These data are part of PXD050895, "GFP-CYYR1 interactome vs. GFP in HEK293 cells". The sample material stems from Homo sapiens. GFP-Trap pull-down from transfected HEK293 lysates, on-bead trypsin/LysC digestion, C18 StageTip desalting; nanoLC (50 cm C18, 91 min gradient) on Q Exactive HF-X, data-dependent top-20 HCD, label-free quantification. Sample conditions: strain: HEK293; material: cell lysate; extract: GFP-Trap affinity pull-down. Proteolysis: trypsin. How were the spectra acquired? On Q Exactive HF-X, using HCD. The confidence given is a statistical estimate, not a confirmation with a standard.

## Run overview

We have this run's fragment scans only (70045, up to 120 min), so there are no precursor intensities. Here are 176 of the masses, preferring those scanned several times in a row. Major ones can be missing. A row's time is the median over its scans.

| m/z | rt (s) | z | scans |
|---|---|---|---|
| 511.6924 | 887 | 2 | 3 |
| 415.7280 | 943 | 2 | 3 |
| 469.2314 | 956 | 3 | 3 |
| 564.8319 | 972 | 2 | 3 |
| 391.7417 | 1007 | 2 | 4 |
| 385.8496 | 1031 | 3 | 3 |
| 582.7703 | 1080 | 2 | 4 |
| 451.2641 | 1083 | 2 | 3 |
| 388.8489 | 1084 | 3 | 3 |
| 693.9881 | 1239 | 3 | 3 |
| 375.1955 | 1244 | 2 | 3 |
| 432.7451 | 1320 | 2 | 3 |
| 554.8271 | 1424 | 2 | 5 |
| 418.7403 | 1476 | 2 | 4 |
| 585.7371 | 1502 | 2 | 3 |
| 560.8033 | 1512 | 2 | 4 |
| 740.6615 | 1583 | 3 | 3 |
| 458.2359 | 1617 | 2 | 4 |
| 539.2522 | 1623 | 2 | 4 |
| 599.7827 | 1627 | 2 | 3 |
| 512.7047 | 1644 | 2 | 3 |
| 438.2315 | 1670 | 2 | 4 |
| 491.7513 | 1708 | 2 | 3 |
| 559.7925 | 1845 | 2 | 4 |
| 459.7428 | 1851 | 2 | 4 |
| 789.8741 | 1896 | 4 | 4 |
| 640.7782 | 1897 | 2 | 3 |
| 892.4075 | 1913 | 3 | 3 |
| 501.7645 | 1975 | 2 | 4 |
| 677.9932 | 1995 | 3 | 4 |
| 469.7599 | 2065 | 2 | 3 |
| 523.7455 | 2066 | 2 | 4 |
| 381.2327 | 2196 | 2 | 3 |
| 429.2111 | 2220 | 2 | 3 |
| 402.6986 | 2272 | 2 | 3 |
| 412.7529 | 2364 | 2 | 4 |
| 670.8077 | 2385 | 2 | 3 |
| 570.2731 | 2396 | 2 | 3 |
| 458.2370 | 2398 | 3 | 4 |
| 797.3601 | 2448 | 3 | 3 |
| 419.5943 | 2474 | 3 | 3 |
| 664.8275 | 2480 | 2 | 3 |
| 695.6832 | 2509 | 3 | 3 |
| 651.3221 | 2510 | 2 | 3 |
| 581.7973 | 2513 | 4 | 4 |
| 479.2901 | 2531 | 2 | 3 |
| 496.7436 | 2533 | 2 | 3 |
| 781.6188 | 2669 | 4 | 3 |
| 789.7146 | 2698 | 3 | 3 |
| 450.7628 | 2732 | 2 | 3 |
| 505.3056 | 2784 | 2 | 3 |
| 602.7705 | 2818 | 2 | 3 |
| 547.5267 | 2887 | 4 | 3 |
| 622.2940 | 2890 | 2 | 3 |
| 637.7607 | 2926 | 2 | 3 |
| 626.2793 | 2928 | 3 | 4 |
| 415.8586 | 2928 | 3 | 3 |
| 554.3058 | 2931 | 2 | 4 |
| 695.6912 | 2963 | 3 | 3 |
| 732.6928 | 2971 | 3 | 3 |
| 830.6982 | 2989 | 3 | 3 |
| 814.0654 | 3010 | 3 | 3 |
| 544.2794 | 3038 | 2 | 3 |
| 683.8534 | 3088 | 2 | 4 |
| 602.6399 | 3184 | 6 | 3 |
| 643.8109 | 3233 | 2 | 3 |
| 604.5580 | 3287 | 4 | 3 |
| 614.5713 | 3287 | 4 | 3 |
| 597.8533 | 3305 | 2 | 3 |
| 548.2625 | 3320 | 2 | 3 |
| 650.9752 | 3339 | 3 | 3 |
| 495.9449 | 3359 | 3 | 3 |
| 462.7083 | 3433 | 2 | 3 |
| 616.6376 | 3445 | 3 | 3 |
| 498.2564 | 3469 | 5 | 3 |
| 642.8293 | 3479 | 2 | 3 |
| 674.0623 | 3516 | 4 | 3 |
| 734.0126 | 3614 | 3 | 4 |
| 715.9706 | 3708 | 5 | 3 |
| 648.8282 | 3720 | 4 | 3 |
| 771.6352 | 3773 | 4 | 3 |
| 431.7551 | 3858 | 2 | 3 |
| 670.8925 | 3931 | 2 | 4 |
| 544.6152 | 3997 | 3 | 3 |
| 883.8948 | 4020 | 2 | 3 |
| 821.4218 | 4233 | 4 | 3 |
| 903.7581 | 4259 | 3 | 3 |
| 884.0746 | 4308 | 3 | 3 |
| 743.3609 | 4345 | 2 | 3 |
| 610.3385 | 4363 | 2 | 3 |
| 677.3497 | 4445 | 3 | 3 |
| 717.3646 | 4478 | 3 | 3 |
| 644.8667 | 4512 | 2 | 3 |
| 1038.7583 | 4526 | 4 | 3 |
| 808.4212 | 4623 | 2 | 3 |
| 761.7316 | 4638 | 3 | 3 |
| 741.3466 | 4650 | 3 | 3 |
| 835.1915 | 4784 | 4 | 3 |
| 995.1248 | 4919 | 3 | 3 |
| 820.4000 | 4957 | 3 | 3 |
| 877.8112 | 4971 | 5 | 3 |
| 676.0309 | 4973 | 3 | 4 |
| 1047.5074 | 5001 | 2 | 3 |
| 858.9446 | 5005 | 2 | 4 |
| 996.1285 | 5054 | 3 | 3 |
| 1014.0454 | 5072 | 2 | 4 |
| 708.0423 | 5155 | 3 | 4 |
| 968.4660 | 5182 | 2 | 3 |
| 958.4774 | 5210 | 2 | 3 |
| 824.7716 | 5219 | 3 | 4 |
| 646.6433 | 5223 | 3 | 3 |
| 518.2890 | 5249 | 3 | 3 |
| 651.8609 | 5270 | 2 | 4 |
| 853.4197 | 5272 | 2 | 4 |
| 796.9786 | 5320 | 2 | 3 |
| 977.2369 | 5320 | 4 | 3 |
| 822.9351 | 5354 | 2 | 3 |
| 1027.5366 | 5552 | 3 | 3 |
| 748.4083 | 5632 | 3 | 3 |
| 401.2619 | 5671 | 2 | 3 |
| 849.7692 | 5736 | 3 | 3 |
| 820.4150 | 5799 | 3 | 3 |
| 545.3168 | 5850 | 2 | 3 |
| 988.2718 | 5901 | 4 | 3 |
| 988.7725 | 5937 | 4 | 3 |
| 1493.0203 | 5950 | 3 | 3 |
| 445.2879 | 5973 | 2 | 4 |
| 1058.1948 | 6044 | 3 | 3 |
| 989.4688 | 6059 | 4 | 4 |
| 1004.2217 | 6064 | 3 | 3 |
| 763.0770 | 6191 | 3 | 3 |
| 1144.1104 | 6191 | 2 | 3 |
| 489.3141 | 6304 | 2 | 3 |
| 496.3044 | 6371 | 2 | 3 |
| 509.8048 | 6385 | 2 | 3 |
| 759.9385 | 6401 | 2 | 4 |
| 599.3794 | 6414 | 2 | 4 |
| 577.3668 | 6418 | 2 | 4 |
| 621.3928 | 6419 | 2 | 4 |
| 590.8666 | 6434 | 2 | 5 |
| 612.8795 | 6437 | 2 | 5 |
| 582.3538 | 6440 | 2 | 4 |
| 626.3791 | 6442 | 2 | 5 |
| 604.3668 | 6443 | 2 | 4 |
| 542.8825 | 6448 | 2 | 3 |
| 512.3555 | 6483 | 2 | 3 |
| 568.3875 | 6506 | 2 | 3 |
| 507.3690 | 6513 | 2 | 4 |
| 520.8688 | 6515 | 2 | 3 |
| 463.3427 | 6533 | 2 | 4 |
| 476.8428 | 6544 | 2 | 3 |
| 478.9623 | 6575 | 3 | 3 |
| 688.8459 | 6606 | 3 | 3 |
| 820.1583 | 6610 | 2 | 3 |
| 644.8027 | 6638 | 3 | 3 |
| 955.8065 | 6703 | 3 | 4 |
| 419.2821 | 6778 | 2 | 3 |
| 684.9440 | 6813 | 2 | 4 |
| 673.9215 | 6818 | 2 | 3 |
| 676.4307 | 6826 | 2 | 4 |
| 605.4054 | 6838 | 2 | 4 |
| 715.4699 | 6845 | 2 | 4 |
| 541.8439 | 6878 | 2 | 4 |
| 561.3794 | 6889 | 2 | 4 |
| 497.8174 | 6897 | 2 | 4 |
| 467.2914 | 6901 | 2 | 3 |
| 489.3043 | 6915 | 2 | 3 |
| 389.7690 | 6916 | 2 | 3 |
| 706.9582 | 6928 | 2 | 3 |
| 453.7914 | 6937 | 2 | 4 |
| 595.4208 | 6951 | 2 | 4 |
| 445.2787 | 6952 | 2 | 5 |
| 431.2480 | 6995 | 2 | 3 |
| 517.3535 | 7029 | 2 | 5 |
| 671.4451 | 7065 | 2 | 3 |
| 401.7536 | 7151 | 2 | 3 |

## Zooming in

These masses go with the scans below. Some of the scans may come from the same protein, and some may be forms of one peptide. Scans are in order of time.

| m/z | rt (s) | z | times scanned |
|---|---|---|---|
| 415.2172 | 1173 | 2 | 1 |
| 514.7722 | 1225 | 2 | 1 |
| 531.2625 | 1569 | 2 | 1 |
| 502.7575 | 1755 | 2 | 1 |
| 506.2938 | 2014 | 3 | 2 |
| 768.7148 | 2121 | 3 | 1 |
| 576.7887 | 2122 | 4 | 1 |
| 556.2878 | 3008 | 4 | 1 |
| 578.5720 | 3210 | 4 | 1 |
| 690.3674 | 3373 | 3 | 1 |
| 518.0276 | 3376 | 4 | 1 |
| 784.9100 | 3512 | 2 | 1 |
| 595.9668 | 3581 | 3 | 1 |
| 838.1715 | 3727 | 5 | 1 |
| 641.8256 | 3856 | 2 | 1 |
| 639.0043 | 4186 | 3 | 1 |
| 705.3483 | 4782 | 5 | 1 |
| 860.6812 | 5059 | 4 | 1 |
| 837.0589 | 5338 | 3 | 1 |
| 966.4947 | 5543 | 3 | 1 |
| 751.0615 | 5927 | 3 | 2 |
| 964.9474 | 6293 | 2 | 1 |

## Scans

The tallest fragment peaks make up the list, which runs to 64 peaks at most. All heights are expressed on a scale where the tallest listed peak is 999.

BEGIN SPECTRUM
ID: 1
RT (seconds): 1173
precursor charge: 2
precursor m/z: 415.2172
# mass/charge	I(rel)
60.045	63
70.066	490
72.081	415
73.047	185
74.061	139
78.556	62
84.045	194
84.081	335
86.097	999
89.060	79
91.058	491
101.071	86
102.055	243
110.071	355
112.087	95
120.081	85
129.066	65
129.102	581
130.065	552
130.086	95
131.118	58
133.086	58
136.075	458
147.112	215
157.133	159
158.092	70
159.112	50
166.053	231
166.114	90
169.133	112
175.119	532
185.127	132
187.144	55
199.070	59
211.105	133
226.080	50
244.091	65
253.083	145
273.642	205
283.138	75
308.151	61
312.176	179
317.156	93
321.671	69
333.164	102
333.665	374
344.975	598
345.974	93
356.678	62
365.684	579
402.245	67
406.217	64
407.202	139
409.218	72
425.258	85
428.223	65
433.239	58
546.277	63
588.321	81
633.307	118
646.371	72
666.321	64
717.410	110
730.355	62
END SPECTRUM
Marked peaks: [(175.119, "y1 +R"), (409.218, "y3 +FS"), (546.277, "y4 +H"), (273.642, "y4++"), (633.307, "y5 +S"), (317.156, "y5++"), (730.355, "y6 +P"), (365.684, "y6++"), (158.092, "y1-NH3"), (308.151, "y5-H2O++"), (356.678, "y6-H2O++"), (169.133, "a2"), (406.217, "prec-H2O++"), (60.045, "imm(S)"), (70.066, "imm(P)"), (72.081, "imm(V)"), (110.071, "imm(H)"), (112.087, "imm(R-NH3)"), (120.081, "imm(F)")]
Proposed peptide: VPSHFSR
How sure: 0.98
Close rivals: none close
Source protein: Autophagy-related protein 9A (ATG9A, Q7Z3C6)

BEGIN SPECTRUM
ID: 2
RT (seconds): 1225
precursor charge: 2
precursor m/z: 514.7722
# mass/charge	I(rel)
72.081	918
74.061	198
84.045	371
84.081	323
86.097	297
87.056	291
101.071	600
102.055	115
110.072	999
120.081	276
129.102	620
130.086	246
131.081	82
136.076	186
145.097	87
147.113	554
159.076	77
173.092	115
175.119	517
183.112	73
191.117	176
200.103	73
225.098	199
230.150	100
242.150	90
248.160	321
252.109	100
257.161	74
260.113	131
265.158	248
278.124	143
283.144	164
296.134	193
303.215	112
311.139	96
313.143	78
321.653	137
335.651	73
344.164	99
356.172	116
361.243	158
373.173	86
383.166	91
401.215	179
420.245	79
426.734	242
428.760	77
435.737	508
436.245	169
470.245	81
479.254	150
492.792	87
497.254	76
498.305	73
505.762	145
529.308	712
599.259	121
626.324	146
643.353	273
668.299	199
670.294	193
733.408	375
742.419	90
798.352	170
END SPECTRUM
Marked peaks: [(147.113, "y1 +K"), (248.160, "y2 +T"), (361.243, "y3 +I"), (733.408, "y7"), (435.737, "y8++ +H"), (479.254, "y9++ +S"), (159.076, "b2 +AS"), (296.134, "b3 +H"), (383.166, "b4 +S"), (668.299, "b7 +AVD"), (129.102, "y1-H2O"), (130.086, "y1-NH3"), (230.150, "y2-H2O"), (426.734, "y8-H2O++"), (470.245, "y9-H2O++"), (278.124, "b3-H2O"), (131.081, "a2"), (505.762, "prec-H2O++"), (225.098, "internal SH"), (373.173, "internal SAVD"), (72.081, "imm(V)"), (74.061, "imm(T)"), (84.081, "imm(K-NH3)"), (86.097, "imm(L/I)"), (110.072, "imm(H)")]
Proposed peptide: ASHSAVDITK
How sure: 0.99
Close rivals: none close
Source protein: Gephyrin (GPHN, Q9NQX3)

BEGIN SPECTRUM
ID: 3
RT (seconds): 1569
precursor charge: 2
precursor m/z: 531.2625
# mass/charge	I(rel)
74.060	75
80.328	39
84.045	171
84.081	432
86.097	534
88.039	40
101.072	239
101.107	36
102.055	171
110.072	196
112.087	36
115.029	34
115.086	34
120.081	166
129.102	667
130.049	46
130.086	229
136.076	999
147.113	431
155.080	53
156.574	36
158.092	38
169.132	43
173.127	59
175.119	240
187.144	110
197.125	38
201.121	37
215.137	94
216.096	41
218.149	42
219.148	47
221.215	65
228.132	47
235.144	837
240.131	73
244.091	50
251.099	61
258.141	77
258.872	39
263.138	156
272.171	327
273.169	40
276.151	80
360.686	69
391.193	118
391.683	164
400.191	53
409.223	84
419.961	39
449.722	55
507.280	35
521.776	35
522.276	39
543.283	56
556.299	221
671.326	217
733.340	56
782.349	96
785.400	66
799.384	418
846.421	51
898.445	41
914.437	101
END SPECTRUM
Marked peaks: [(175.119, "y1 +R"), (272.171, "y2 +P"), (409.223, "y3 +H"), (556.299, "y4 +F"), (671.326, "y5 +D"), (799.384, "y6 +Q"), (400.191, "y6++"), (898.445, "y7 +V"), (449.722, "y7++"), (263.138, "b2 +YV"), (391.193, "b3 +Q"), (158.092, "y1-NH3"), (782.349, "y6-NH3"), (391.683, "y6-NH3++"), (235.144, "a2"), (216.096, "internal QD-CO"), (228.132, "internal VQ"), (244.091, "internal QD"), (84.045, "imm(Q-NH3)"), (88.039, "imm(D)"), (101.072, "imm(Q)"), (110.072, "imm(H)"), (112.087, "imm(R-NH3)"), (120.081, "imm(F)"), (136.076, "imm(Y)")]
Proposed peptide: YVQDFHPR
How sure: 0.99
Close rivals: none close
Source protein: Protein SCO2 homolog, mitochondrial (SCO2, O43819)

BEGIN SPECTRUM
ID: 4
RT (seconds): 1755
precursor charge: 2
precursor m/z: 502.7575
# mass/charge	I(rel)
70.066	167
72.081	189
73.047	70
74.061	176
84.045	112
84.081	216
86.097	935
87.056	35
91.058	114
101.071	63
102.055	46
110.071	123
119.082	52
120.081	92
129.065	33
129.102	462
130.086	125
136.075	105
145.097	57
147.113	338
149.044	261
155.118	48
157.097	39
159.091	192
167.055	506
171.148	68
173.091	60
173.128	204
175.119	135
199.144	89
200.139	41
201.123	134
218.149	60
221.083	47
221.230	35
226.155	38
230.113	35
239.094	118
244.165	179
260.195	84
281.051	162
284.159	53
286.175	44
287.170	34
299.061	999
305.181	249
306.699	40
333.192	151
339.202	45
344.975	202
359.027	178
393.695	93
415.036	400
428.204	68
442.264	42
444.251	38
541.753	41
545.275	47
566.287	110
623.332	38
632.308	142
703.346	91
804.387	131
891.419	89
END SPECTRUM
Marked peaks: [(147.113, "y1 +K"), (244.165, "y2 +P"), (442.264, "y4 +PT"), (545.275, "y5 +C"), (632.308, "y6 +S"), (703.346, "y7 +A"), (804.387, "y8 +T"), (891.419, "y9 +S"), (201.123, "b2 +LS"), (129.102, "y1-H2O"), (130.086, "y1-NH3"), (226.155, "y2-H2O"), (393.695, "y8-H2O++"), (284.159, "b3-H2O"), (173.128, "a2"), (70.066, "imm(P)"), (74.061, "imm(T)"), (84.081, "imm(K-NH3)"), (86.097, "imm(L/I)")]
Proposed peptide: LSTASCPTPK
How sure: 0.99
Close rivals: none close
Source protein: Gephyrin (GPHN, Q9NQX3)

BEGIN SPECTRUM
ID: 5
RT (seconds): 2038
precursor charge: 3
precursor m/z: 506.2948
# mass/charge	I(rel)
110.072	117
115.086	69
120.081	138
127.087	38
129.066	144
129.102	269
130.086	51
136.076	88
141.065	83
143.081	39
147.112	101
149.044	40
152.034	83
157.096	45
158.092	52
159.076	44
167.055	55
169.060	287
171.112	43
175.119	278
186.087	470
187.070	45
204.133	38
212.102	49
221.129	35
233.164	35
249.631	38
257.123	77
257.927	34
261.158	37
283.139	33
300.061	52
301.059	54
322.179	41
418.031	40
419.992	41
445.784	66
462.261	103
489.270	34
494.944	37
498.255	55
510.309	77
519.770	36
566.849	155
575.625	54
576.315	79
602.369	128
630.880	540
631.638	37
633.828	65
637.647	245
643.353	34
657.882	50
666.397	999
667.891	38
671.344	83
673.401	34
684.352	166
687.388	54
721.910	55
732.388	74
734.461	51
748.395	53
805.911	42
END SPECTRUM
Marked peaks: [(175.119, "y1 +R"), (734.461, "y6"), (445.784, "y7++ +R"), (510.309, "y8++ +E"), (566.849, "y9++ +L"), (602.369, "y10++ +A"), (630.880, "y11++ +G"), (666.397, "y12++ +A"), (186.087, "b2 +GQ"), (257.123, "b3 +A"), (657.882, "y12-NH3++"), (721.910, "y13-NH3++"), (169.060, "b2-NH3"), (158.092, "a2"), (129.066, "internal AG"), (110.072, "imm(H)")]
Proposed peptide: GQAGALERPVLIHR
How sure: 0.99
Close rivals: none close
Source protein: Threonine--tRNA ligase, mitochondrial (TARS2, Q9BW92)

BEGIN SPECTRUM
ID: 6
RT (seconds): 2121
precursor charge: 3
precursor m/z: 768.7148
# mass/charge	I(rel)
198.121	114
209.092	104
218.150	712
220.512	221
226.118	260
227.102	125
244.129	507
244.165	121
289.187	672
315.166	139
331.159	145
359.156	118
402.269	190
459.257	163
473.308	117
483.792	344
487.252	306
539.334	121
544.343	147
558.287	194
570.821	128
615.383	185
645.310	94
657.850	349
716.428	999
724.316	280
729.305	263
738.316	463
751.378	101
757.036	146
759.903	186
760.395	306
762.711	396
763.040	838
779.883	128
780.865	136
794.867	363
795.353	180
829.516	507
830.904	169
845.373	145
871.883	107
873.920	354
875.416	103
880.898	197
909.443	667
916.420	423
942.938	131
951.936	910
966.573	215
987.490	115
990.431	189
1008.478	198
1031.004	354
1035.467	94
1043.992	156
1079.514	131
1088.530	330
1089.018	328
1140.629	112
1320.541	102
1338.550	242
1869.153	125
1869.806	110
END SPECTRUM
Marked peaks: [(218.150, "y2 +AK"), (289.187, "y3 +A"), (402.269, "y4 +I"), (473.308, "y5 +A"), (544.343, "y6 +A"), (615.383, "y7 +A"), (716.428, "y8 +T"), (829.516, "y9 +I"), (966.573, "y10 +H"), (483.792, "y10++"), (1140.629, "y12 +SS"), (570.821, "y12++"), (657.850, "y14++ +SS"), (779.883, "y16++ +ED"), (873.920, "y18++ +ST"), (909.443, "y19++ +A"), (987.490, "y21++ +GV"), (1031.004, "y22++ +S"), (1088.530, "y23++ +D"), (244.129, "b2 +KD"), (331.159, "b3 +S"), (487.252, "b5 +GV"), (558.287, "b6 +A"), (645.310, "b7 +S"), (875.416, "b9 +TE"), (990.431, "b10 +D"), (1338.550, "b14"), (738.316, "b15++ +H"), (794.867, "b16++ +I"), (845.373, "b17++ +T"), (880.898, "b18++ +A"), (916.420, "b19++ +A"), (951.936, "b20++ +A"), (1008.478, "b21++ +I"), (1043.992, "b22++ +A"), (1079.514, "b23++ +A"), (226.118, "b2-H2O"), (227.102, "b2-NH3"), (1320.541, "b14-H2O"), (729.305, "b15-H2O++"), (871.883, "b18-H2O++"), (942.938, "b20-H2O++"), (1035.467, "b22-NH3++"), (459.257, "a5"), (762.711, "prec-H2O+++"), (763.040, "prec-NH3+++"), (315.166, "internal SGVA"), (359.156, "internal DSGV")]
Proposed peptide: KDSGVASTEDSSSSHITAAAIAAK
How sure: 0.99
Close rivals: none close
Source protein: Gephyrin (GPHN, Q9NQX3)

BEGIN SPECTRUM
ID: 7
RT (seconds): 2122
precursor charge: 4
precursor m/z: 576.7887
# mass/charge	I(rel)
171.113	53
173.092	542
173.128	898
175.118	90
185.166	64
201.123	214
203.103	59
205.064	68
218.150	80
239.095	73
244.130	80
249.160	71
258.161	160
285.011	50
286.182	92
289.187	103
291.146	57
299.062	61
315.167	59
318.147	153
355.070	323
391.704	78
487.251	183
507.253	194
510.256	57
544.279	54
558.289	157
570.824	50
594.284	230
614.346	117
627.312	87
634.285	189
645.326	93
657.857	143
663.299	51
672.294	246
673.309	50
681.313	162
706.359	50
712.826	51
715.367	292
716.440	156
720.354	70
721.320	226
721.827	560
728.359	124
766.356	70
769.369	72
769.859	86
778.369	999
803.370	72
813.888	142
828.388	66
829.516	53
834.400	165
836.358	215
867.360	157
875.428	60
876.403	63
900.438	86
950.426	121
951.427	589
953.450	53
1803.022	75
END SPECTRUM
Same neutral mass as scan 6, in a different charge state and at about the same time. The peaks in common include that scan's b6, b7, y2, y3, y8, y9, y12++ and y14++.
Marked peaks: [(218.150, "y2 +AK"), (289.187, "y3 +A"), (716.440, "y8"), (829.516, "y9 +I"), (570.824, "y12++ +SSH"), (614.346, "y13++ +S"), (657.857, "y14++ +S"), (715.367, "y15++ +D"), (244.130, "b2 +KD"), (487.251, "b5 +SGV"), (558.289, "b6 +A"), (645.326, "b7 +S"), (201.123, "y2-NH3"), (706.359, "y15-H2O++"), (900.438, "y19-H2O++"), (627.312, "b7-H2O"), (728.359, "b8-H2O"), (315.167, "internal SGVA")]
Proposed peptide: KDSGVASTEDSSSSHITAAAIAAK
How sure: 0.99
Close rivals: none close
Source protein: Gephyrin (GPHN, Q9NQX3)

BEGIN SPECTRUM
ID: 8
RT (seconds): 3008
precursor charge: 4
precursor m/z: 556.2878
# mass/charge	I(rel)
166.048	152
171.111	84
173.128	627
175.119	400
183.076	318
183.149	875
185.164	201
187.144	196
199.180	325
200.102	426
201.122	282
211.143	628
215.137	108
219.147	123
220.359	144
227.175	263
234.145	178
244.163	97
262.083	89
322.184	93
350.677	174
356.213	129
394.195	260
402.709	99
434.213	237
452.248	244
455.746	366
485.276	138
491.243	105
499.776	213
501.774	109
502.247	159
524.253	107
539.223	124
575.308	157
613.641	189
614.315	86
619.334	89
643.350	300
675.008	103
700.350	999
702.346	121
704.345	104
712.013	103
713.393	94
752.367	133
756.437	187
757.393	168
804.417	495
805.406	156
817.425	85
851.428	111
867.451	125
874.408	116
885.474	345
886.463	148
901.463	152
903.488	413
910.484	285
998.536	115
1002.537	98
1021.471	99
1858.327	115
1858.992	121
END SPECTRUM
Marked peaks: [(234.145, "y2 +SK"), (491.243, "y4 +EQ"), (619.334, "y5 +K"), (804.417, "y7 +GQ"), (402.709, "y7++"), (903.488, "y8 +V"), (452.248, "y8++"), (1002.537, "y9 +V"), (501.774, "y9++"), (575.308, "y10++ +F"), (851.428, "y14++"), (613.641, "y15+++ +H"), (675.008, "y17+++ +LA"), (200.102, "b2 +AQ"), (394.195, "y7-NH3++"), (885.474, "y8-H2O"), (886.463, "y8-NH3"), (183.076, "b2-NH3"), (322.184, "internal LAH")]
Proposed peptide: AQLAHYNFQFVVGQKEQSK
How sure: 0.99
Close rivals: none close
Source protein: Threonine--tRNA ligase, mitochondrial (TARS2, Q9BW92)

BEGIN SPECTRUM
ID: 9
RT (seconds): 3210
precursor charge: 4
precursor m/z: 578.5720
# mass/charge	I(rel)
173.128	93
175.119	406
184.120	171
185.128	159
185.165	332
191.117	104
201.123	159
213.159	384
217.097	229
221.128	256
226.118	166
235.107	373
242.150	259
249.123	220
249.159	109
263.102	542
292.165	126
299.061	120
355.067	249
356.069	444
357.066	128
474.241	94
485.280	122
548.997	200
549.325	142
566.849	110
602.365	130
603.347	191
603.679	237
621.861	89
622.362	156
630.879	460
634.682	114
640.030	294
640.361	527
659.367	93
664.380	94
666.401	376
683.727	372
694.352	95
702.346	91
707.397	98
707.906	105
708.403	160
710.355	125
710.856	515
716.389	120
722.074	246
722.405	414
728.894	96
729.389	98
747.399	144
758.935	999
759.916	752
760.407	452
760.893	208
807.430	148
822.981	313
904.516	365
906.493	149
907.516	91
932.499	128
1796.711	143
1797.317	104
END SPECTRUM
Compared with scan 5, the neutral mass is about 794.40 Da heavier. The peaks in common include that scan's y1, y9++, y10++, y11++ and y12++.
Marked peaks: [(175.119, "y1 +R"), (566.849, "y9++"), (602.365, "y10++ +A"), (630.879, "y11++ +G"), (666.401, "y12++ +A"), (758.935, "y14++ +GQ"), (822.981, "y15++ +K"), (548.997, "y15+++"), (904.516, "y16++ +Y"), (603.347, "y16+++"), (683.727, "y18+++ +LQ"), (722.074, "y19+++ +D"), (263.102, "b2 +FD"), (622.362, "y11-NH3++"), (702.346, "b13-H2O++"), (235.107, "a2"), (242.150, "internal GAL"), (603.679, "y16+++ isotope"), (722.405, "y19+++ isotope")]
Proposed peptide: FDLQYKGQAGALERPVLIHR
How sure: 0.99
Close rivals: none close
Source protein: Threonine--tRNA ligase, mitochondrial (TARS2, Q9BW92)

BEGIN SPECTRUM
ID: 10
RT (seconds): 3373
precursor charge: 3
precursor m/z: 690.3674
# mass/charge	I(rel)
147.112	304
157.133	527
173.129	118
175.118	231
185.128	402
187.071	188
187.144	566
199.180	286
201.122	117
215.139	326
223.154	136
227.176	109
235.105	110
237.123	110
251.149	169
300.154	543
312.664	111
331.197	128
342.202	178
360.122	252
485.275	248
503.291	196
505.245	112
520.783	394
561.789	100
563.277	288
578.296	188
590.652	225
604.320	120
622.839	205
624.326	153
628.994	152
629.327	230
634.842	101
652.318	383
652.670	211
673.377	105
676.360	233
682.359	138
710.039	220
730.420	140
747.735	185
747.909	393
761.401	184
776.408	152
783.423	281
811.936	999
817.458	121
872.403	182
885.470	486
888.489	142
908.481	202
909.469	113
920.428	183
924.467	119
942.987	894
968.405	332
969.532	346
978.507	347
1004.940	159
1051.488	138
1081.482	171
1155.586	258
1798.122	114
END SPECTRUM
Marked peaks: [(175.118, "y1 +R"), (503.291, "y5"), (730.420, "y8 +GGL"), (817.458, "y9 +S"), (888.489, "y10 +A"), (622.839, "y13++ +RAE"), (747.909, "y15++ +LH"), (783.423, "y16++ +A"), (811.936, "y17++ +G"), (885.470, "y18++ +F"), (590.652, "y18+++"), (942.987, "y19++ +D"), (628.994, "y19+++"), (978.507, "y20++ +A"), (652.670, "y20+++"), (185.128, "b2 +LA"), (300.154, "b3 +D"), (485.275, "y5-H2O"), (682.359, "y14-H2O++"), (157.133, "a2"), (187.071, "internal AD"), (187.144, "internal LT-CO"), (215.139, "internal LT"), (223.154, "internal LH-CO"), (251.149, "internal LH"), (629.327, "y19+++ isotope")]
Proposed peptide: LADFGALHRAEASGGLGGLTR
How sure: 0.99
Close rivals: none close
Source protein: Threonine--tRNA ligase, mitochondrial (TARS2, Q9BW92)

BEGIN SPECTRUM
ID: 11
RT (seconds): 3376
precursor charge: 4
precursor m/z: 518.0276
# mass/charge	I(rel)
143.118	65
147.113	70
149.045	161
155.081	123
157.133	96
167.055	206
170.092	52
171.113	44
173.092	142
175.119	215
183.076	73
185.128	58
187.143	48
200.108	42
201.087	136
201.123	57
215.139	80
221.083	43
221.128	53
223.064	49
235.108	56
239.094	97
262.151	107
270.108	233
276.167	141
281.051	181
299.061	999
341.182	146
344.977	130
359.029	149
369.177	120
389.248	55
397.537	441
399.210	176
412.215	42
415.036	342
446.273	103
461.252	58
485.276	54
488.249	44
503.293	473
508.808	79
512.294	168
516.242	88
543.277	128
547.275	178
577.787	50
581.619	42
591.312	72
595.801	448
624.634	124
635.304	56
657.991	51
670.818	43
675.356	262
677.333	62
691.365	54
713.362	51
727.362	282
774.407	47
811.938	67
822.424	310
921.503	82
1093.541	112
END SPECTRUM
The same neutral mass as scan 10, in a different charge state and at about the same time. The peaks in common include scan 10's b2, y1, y5 and y17++.
Marked peaks: [(175.119, "y1 +R"), (276.167, "y2 +T"), (389.248, "y3 +L"), (446.273, "y4 +G"), (503.293, "y5 +G"), (691.365, "y14++"), (461.252, "y14+++"), (811.938, "y17++ +GAL"), (185.128, "b2 +LA"), (591.312, "b11++"), (727.362, "b15++"), (485.276, "y5-H2O"), (157.133, "a2")]
Proposed peptide: LADFGALHRAEASGGLGGLTR
How sure: 0.99
Close rivals: none close
Source protein: Threonine--tRNA ligase, mitochondrial (TARS2, Q9BW92)

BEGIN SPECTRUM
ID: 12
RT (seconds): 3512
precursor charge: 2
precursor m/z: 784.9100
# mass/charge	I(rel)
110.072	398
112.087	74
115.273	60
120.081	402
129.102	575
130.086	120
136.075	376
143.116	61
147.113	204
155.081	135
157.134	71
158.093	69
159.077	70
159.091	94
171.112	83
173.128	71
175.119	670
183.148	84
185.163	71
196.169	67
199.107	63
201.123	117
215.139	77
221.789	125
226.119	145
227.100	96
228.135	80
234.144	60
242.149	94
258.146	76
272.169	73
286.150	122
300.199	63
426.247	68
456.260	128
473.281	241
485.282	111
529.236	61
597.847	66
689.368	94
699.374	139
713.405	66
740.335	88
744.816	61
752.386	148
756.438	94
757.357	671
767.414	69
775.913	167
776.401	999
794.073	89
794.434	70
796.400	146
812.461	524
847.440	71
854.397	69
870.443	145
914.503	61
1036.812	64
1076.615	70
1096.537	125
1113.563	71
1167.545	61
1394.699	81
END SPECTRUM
Marked peaks: [(175.119, "y1 +R"), (473.281, "y4 +AVQ"), (699.374, "y6 +PE"), (812.461, "y7 +L"), (1113.563, "y9 +WD"), (456.260, "b4"), (757.357, "b6 +WD"), (870.443, "b7 +L"), (1096.537, "b9 +PE"), (1394.699, "b12 +AVQ"), (158.093, "y1-NH3"), (286.150, "y2-NH3"), (740.335, "b6-NH3"), (776.401, "prec-NH3++"), (143.116, "internal LG-CO"), (171.112, "internal LG"), (199.107, "internal PE-CO"), (227.100, "internal PE"), (228.135, "internal VQ"), (112.087, "imm(R-NH3)"), (159.091, "imm(W)")]
Proposed peptide: RLGEWDLPEAVQR
How sure: 0.90
Close rivals: none close
Source protein: Threonine--tRNA ligase, mitochondrial (TARS2, Q9BW92)

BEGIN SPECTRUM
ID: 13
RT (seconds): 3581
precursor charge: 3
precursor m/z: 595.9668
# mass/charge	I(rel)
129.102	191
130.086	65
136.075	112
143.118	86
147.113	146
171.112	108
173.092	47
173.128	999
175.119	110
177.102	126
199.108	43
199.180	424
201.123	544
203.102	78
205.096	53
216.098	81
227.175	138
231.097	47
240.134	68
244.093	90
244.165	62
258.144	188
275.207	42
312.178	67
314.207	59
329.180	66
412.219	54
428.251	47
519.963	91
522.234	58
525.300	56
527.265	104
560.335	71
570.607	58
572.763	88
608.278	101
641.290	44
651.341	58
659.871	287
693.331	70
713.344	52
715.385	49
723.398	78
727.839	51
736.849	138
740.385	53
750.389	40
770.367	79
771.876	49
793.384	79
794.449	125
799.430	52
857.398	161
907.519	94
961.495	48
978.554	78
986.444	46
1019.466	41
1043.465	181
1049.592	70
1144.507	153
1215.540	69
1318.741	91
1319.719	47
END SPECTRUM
Marked peaks: [(175.119, "y1 +R"), (312.178, "y2 +H"), (527.265, "y4 +SQ"), (713.344, "y5 +W"), (770.367, "y6 +G"), (857.398, "y7 +S"), (986.444, "y8 +E"), (1043.465, "y9 +G"), (522.234, "y9++"), (1144.507, "y10 +T"), (572.763, "y10++"), (1215.540, "y11 +A"), (608.278, "y11++"), (693.331, "y13++ +GL"), (736.849, "y14++ +S"), (793.384, "y15++ +L"), (201.123, "b2 +SL"), (314.207, "b3 +L"), (727.839, "y14-H2O++"), (173.128, "a2"), (143.118, "internal GL-CO"), (171.112, "internal GL"), (173.092, "internal AT"), (199.180, "internal LL-CO"), (216.098, "internal SQ"), (227.175, "internal LL"), (240.134, "internal LSG-H2O"), (258.144, "internal LSG"), (329.180, "internal SGLA")]
Proposed peptide: SLLSGLATGESGWSQHR
How sure: 0.99
Close rivals: none close
Source protein: WD repeat-containing protein 91 (WDR91, A4D1P6)

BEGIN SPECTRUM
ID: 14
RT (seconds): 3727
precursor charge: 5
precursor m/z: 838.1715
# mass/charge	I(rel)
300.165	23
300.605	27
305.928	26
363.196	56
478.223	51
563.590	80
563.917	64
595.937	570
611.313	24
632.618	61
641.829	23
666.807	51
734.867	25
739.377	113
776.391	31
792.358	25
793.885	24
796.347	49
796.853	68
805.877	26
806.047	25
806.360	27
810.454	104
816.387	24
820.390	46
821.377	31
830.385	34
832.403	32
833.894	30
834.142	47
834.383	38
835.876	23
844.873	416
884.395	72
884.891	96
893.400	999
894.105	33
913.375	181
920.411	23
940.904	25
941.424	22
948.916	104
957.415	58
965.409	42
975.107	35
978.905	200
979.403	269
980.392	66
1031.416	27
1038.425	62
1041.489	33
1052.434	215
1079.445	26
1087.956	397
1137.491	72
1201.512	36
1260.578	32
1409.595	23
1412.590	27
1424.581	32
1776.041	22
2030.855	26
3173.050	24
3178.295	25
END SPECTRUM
Marked peaks: [(363.196, "y3 +STR"), (478.223, "y4 +D"), (1079.445, "y10"), (666.807, "y12++ +RP"), (796.347, "y15++ +GSD"), (844.873, "y16++ +P"), (563.590, "y16+++"), (893.400, "y17++ +P"), (595.937, "y17+++"), (957.415, "y18++ +Q"), (300.165, "b2 +LW"), (913.375, "b14++"), (978.905, "b15++ +M"), (1052.434, "b16++ +F"), (1087.956, "b17++ +A"), (1137.491, "b18++ +V"), (1201.512, "b19++ +Q"), (835.876, "y16-H2O++"), (884.395, "y17-H2O++"), (884.891, "y17-NH3++"), (948.916, "y18-NH3++"), (796.853, "y15++ isotope"), (979.403, "b15++ isotope")]
Proposed peptide: LWEQSGHWEHYQEDMFAVQPPGSDRPPSSQSDDSTR
How sure: 0.90
Close rivals: none close
Source protein: Threonine--tRNA ligase, mitochondrial (TARS2, Q9BW92)

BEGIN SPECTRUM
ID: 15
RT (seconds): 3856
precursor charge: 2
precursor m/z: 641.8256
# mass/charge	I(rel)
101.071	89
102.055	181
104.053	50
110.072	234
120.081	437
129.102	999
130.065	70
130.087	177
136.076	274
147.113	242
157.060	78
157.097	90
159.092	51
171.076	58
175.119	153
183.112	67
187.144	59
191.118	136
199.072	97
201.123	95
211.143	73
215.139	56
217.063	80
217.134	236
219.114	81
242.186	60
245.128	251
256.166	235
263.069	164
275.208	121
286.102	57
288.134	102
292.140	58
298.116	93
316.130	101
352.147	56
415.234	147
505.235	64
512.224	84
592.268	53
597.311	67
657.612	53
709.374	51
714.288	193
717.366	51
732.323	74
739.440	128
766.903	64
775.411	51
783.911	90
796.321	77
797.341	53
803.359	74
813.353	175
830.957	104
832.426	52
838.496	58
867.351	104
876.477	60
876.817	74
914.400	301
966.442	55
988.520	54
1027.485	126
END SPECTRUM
Marked peaks: [(175.119, "y1 +R"), (512.224, "y4 +SCF"), (714.288, "y6 +SD"), (813.353, "y7 +V"), (914.400, "y8 +T"), (1027.485, "y9 +L"), (157.097, "b2 +VG"), (256.166, "b3 +V"), (796.321, "y7-NH3"), (505.235, "y9-H2O++"), (129.102, "a2"), (120.081, "imm(F)")]
Proposed peptide: VGVLTVSDSCFR
How sure: 0.99
Close rivals: none close
Source protein: Gephyrin (GPHN, Q9NQX3)

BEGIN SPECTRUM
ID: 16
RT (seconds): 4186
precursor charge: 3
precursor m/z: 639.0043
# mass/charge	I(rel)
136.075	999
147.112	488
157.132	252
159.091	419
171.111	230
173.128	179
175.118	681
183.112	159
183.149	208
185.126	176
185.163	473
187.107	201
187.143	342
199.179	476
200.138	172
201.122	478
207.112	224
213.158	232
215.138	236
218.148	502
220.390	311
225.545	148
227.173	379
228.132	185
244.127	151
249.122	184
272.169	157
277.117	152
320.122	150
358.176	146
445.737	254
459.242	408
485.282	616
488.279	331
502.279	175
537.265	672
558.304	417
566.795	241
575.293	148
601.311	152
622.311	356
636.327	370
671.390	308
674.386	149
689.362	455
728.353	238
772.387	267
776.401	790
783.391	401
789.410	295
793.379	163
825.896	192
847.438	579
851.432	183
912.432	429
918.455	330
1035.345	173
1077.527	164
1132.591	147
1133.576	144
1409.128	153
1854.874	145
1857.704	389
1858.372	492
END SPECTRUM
Marked peaks: [(147.112, "y1 +K"), (218.148, "y2 +A"), (537.265, "y5 +GFD"), (636.327, "y6 +V"), (783.391, "y7 +F"), (912.432, "y8 +E"), (674.386, "b5"), (789.410, "b6 +D"), (445.737, "b7++ +T"), (502.279, "b8++ +L"), (1132.591, "b9 +E"), (566.795, "b9++"), (200.138, "y2-H2O"), (201.122, "y2-NH3"), (772.387, "b6-NH3"), (320.122, "internal GFD")]
Proposed peptide: KLRFEDTLEFVGFDAK
How sure: 0.99
Close rivals: none close
Source protein: Cullin-4B (CUL4B, Q13620)

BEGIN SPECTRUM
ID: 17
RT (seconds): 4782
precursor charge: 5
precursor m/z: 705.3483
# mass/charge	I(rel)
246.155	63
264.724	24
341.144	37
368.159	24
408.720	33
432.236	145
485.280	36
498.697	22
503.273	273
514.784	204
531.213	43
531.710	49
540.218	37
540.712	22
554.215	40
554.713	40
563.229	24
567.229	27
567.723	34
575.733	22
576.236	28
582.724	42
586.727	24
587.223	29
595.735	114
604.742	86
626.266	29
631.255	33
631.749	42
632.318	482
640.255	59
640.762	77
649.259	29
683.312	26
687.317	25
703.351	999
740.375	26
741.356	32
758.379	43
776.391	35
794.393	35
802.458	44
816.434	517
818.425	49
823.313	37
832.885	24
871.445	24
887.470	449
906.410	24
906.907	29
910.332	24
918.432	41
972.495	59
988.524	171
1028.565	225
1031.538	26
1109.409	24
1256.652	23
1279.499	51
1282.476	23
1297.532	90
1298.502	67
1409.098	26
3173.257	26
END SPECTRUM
Marked peaks: [(246.155, "y2 +AR"), (918.432, "y8"), (683.312, "y11++ +YFH"), (832.885, "y14++ +DAI"), (906.410, "y15++ +F"), (341.144, "b3-H2O"), (906.907, "y15++ isotope")]
Proposed peptide: ETQVLGKEELQALSGQFDAIYFHPSTFHCAR
How sure: 0.60
Close rivals: none close
Source protein: Polyamine deacetylase HDAC10 (HDAC10, Q969S8), if the peptide is right

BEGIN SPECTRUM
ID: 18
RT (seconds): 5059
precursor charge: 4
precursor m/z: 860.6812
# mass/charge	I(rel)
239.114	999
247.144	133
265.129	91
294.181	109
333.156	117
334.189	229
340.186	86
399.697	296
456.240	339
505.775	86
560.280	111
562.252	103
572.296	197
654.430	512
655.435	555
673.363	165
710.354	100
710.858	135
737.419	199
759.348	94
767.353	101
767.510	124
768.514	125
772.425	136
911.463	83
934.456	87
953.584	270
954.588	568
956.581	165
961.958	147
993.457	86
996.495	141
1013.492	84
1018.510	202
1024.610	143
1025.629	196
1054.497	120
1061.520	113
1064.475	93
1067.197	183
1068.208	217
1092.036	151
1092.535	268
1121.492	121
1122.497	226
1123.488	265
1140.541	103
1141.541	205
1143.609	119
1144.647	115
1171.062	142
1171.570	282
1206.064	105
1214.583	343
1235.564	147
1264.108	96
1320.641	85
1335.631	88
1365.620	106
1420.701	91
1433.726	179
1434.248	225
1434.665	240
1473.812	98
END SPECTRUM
Marked peaks: [(294.181, "y2 +FK"), (239.114, "b2 +TH"), (572.296, "b5 +PVH"), (399.697, "b7++ +PE"), (456.240, "b8++ +L"), (505.775, "b9++ +V"), (673.363, "y11-NH3++")]
Proposed peptide: THPVHPELVSGTFLCLDCQTVIRDVEQQFK
How sure: 0.60
Close rivals: none close
Source protein: DNA replication licensing factor MCM6 (MCM6, Q14566), if the peptide is right
Apparently also in the isolation window: TFSHELSDFGLESTAGEIPVVAIR, charge 3, m/z 859.10; its peaks: y6 654.430, y7 767.510, y9 953.584, y10 1024.610, b9 1064.475, b10 1121.492

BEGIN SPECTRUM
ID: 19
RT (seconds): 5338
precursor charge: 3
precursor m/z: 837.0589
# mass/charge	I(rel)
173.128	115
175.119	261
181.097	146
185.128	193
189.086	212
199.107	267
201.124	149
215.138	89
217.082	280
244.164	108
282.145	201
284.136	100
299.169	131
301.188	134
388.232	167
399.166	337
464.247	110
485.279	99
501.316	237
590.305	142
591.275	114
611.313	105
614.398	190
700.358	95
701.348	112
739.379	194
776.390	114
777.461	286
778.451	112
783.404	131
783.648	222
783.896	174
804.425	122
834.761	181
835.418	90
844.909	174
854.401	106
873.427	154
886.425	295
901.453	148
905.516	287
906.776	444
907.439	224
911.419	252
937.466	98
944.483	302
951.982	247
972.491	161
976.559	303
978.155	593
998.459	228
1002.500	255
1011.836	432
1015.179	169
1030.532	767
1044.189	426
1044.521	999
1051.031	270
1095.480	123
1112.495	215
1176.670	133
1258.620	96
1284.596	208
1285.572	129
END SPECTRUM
Marked peaks: [(244.164, "y2 +PK"), (301.188, "y3 +G"), (464.247, "y4 +Y"), (611.313, "y5 +F"), (739.379, "y7 +GA"), (854.401, "y8 +D"), (911.419, "y9 +G"), (998.459, "y10 +S"), (1112.495, "y11 +N"), (700.358, "b6"), (886.425, "b8 +GE"), (1284.596, "b11 +PWD"), (1095.480, "y11-NH3")]
Proposed peptide: (pyro)-QALKEFGEPWDLNSGDGAFYGPK
How sure: 0.99
Close rivals: none close
Source protein: Threonine--tRNA ligase, mitochondrial (TARS2, Q9BW92)

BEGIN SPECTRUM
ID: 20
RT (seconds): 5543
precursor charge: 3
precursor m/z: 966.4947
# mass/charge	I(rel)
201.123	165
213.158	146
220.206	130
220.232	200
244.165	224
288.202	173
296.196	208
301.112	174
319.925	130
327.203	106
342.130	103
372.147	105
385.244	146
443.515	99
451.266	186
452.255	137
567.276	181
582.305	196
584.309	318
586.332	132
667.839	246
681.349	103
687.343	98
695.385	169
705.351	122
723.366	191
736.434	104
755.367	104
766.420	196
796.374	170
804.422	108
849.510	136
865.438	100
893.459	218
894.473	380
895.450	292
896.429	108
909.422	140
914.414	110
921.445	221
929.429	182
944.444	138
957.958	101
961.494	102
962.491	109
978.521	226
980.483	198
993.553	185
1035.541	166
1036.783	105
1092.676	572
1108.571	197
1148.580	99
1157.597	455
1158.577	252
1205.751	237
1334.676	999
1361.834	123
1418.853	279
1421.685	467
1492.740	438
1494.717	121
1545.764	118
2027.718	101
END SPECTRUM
Marked peaks: [(288.202, "y2 +LR"), (451.266, "y3 +Y"), (582.305, "y4 +M"), (695.385, "y5 +L"), (766.420, "y6 +A"), (894.473, "y7 +Q"), (993.553, "y8 +V"), (1108.571, "y9 +D"), (1334.676, "y11 +PE"), (667.839, "y11++"), (1421.685, "y12 +S"), (1492.740, "y13 +A"), (1157.597, "y22++"), (213.158, "b2 +VL"), (327.203, "b3 +N"), (584.309, "b6 +GEA"), (681.349, "b7 +P"), (865.438, "b9 +PS"), (978.521, "b10 +L"), (1035.541, "b11 +G"), (1148.580, "y22-H2O++"), (567.276, "b6-NH3"), (961.494, "b10-NH3"), (1545.764, "b17-H2O"), (201.123, "internal SL"), (301.112, "internal NGE"), (342.130, "internal PED"), (372.147, "internal NGEA"), (962.491, "b10-NH3 isotope")]
Proposed peptide: VLNGEAPPSLGPSSVASPEDVQALMYLR
How sure: 0.99
Close rivals: none close
Source protein: Polyamine deacetylase HDAC10 (HDAC10, Q969S8)

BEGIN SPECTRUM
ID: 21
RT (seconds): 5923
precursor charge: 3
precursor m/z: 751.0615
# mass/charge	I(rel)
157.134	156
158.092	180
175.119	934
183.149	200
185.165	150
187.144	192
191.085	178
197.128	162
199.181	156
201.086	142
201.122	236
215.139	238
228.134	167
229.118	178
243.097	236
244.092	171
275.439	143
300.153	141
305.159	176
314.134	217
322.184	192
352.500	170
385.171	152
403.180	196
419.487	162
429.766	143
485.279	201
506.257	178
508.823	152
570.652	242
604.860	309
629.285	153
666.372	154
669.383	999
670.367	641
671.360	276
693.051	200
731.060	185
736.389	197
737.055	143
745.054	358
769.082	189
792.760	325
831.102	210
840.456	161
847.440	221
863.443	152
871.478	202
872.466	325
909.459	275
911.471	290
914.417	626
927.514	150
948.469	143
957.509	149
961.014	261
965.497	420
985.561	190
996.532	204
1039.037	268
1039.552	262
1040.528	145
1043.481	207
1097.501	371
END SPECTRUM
Marked peaks: [(175.119, "y1 +R"), (322.184, "y2 +F"), (840.456, "y6"), (604.860, "y9++ +LVR"), (669.383, "y10++ +E"), (670.367, "y16+++"), (243.097, "b2 +(ac)-AE"), (314.134, "b3 +A"), (914.417, "b8"), (965.497, "b16++"), (1039.037, "b17++ +F"), (158.092, "y1-NH3"), (305.159, "y2-NH3"), (911.471, "y14-NH3++"), (961.014, "y15-NH3++"), (996.532, "y16-NH3++"), (745.054, "prec-H2O+++"), (300.153, "internal EAV")]
Proposed peptide: (ac)-AEAVERTDELVREYLLFR
How sure: 0.90
Close rivals: none close
Source protein: WD repeat-containing protein 91 (WDR91, A4D1P6)

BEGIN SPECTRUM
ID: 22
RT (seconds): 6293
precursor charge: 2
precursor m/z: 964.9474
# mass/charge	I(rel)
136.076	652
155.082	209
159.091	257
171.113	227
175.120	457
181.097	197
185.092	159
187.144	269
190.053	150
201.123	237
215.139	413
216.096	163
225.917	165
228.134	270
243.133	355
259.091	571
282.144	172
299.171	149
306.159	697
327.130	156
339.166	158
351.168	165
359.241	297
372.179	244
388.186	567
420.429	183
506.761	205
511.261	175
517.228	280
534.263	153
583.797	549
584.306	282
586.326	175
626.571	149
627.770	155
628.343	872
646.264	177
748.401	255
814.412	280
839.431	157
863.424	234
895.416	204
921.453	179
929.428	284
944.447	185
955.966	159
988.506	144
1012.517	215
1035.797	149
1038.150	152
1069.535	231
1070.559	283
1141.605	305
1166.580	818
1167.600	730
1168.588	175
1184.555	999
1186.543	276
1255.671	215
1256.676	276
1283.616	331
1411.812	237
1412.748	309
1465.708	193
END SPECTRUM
Marked peaks: [(175.120, "y1 +R"), (306.159, "y2 +M"), (534.263, "y4 +LD"), (748.401, "y6 +TI"), (863.424, "y7 +D"), (1184.555, "y10 +GYT"), (1283.616, "y11 +V"), (388.186, "b3 +(pyro)-QYL"), (517.228, "b4 +E"), (646.264, "b5 +E"), (136.076, "imm(Y)")]
Proposed peptide: (pyro)-QYLEEVGYTDTILDMR
How sure: 0.99
Close rivals: none close
Source protein: Striatin-4 (STRN4, Q9NRL3)
Apparently also in the isolation window: TLYEEAEEANDLSQQVANLAISPTTPGPTWPGDALR, charge 4, m/z 964.48; its peaks: b2 215.139, y3 359.241, y6 628.343, y7 814.412, y9 1012.517, y10 1069.535

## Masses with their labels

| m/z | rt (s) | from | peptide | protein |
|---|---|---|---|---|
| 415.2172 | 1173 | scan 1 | VPSHFSR | ATG9A |
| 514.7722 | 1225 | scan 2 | ASHSAVDITK | GPHN |
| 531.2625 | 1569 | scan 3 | YVQDFHPR | SCO2 |
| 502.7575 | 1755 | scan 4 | LSTASCPTPK | GPHN |
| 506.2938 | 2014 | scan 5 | GQAGALERPVLIHR | TARS2 |
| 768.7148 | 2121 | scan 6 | KDSGVASTEDSSSSHITAAAIAAK | GPHN |
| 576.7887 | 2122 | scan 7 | KDSGVASTEDSSSSHITAAAIAAK | GPHN |
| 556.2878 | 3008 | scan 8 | AQLAHYNFQFVVGQKEQSK | TARS2 |
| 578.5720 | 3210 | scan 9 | FDLQYKGQAGALERPVLIHR | TARS2 |
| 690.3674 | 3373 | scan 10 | LADFGALHRAEASGGLGGLTR | TARS2 |
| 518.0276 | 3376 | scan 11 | LADFGALHRAEASGGLGGLTR | TARS2 |
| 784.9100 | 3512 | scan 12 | RLGEWDLPEAVQR | TARS2 |
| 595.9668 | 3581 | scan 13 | SLLSGLATGESGWSQHR | WDR91 |
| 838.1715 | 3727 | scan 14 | LWEQSGHWEHYQEDMFAVQPPGSDRPPSSQSDDSTR | TARS2 |
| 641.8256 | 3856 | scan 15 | VGVLTVSDSCFR | GPHN |
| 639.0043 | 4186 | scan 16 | KLRFEDTLEFVGFDAK | CUL4B |
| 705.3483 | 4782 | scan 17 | ETQVLGKEELQALSGQFDAIYFHPSTFHCAR (uncertain) | HDAC10, if the peptide is right |
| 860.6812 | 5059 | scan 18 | THPVHPELVSGTFLCLDCQTVIRDVEQQFK (uncertain) | MCM6, if the peptide is right |
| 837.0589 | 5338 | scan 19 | (pyro)-QALKEFGEPWDLNSGDGAFYGPK | TARS2 |
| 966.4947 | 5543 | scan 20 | VLNGEAPPSLGPSSVASPEDVQALMYLR | HDAC10 |
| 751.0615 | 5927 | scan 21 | (ac)-AEAVERTDELVREYLLFR | WDR91 |
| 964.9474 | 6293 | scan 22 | (pyro)-QYLEEVGYTDTILDMR | STRN4 |

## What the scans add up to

- Scans 2, 4, 6, 7 and 15: 4 peptides of Gephyrin (GPHN, Q9NQX3). These scans cover residues 17-28, 220-243, 279-288 and 302-311 of its 736 residues.
- Scans 5, 8, 9, 10, 11, 12, 14 and 19: 7 peptides of Threonine--tRNA ligase, mitochondrial (TARS2, Q9BW92). These scans cover residues 361-396, 430-450, 517-539, 567-586, 660-678 and 690-702 of its 718 residues.
- Scans 13 and 21: 2 peptides of WD repeat-containing protein 91 (WDR91, A4D1P6). These scans cover residues 2-19 and 313-329 of its 747 residues.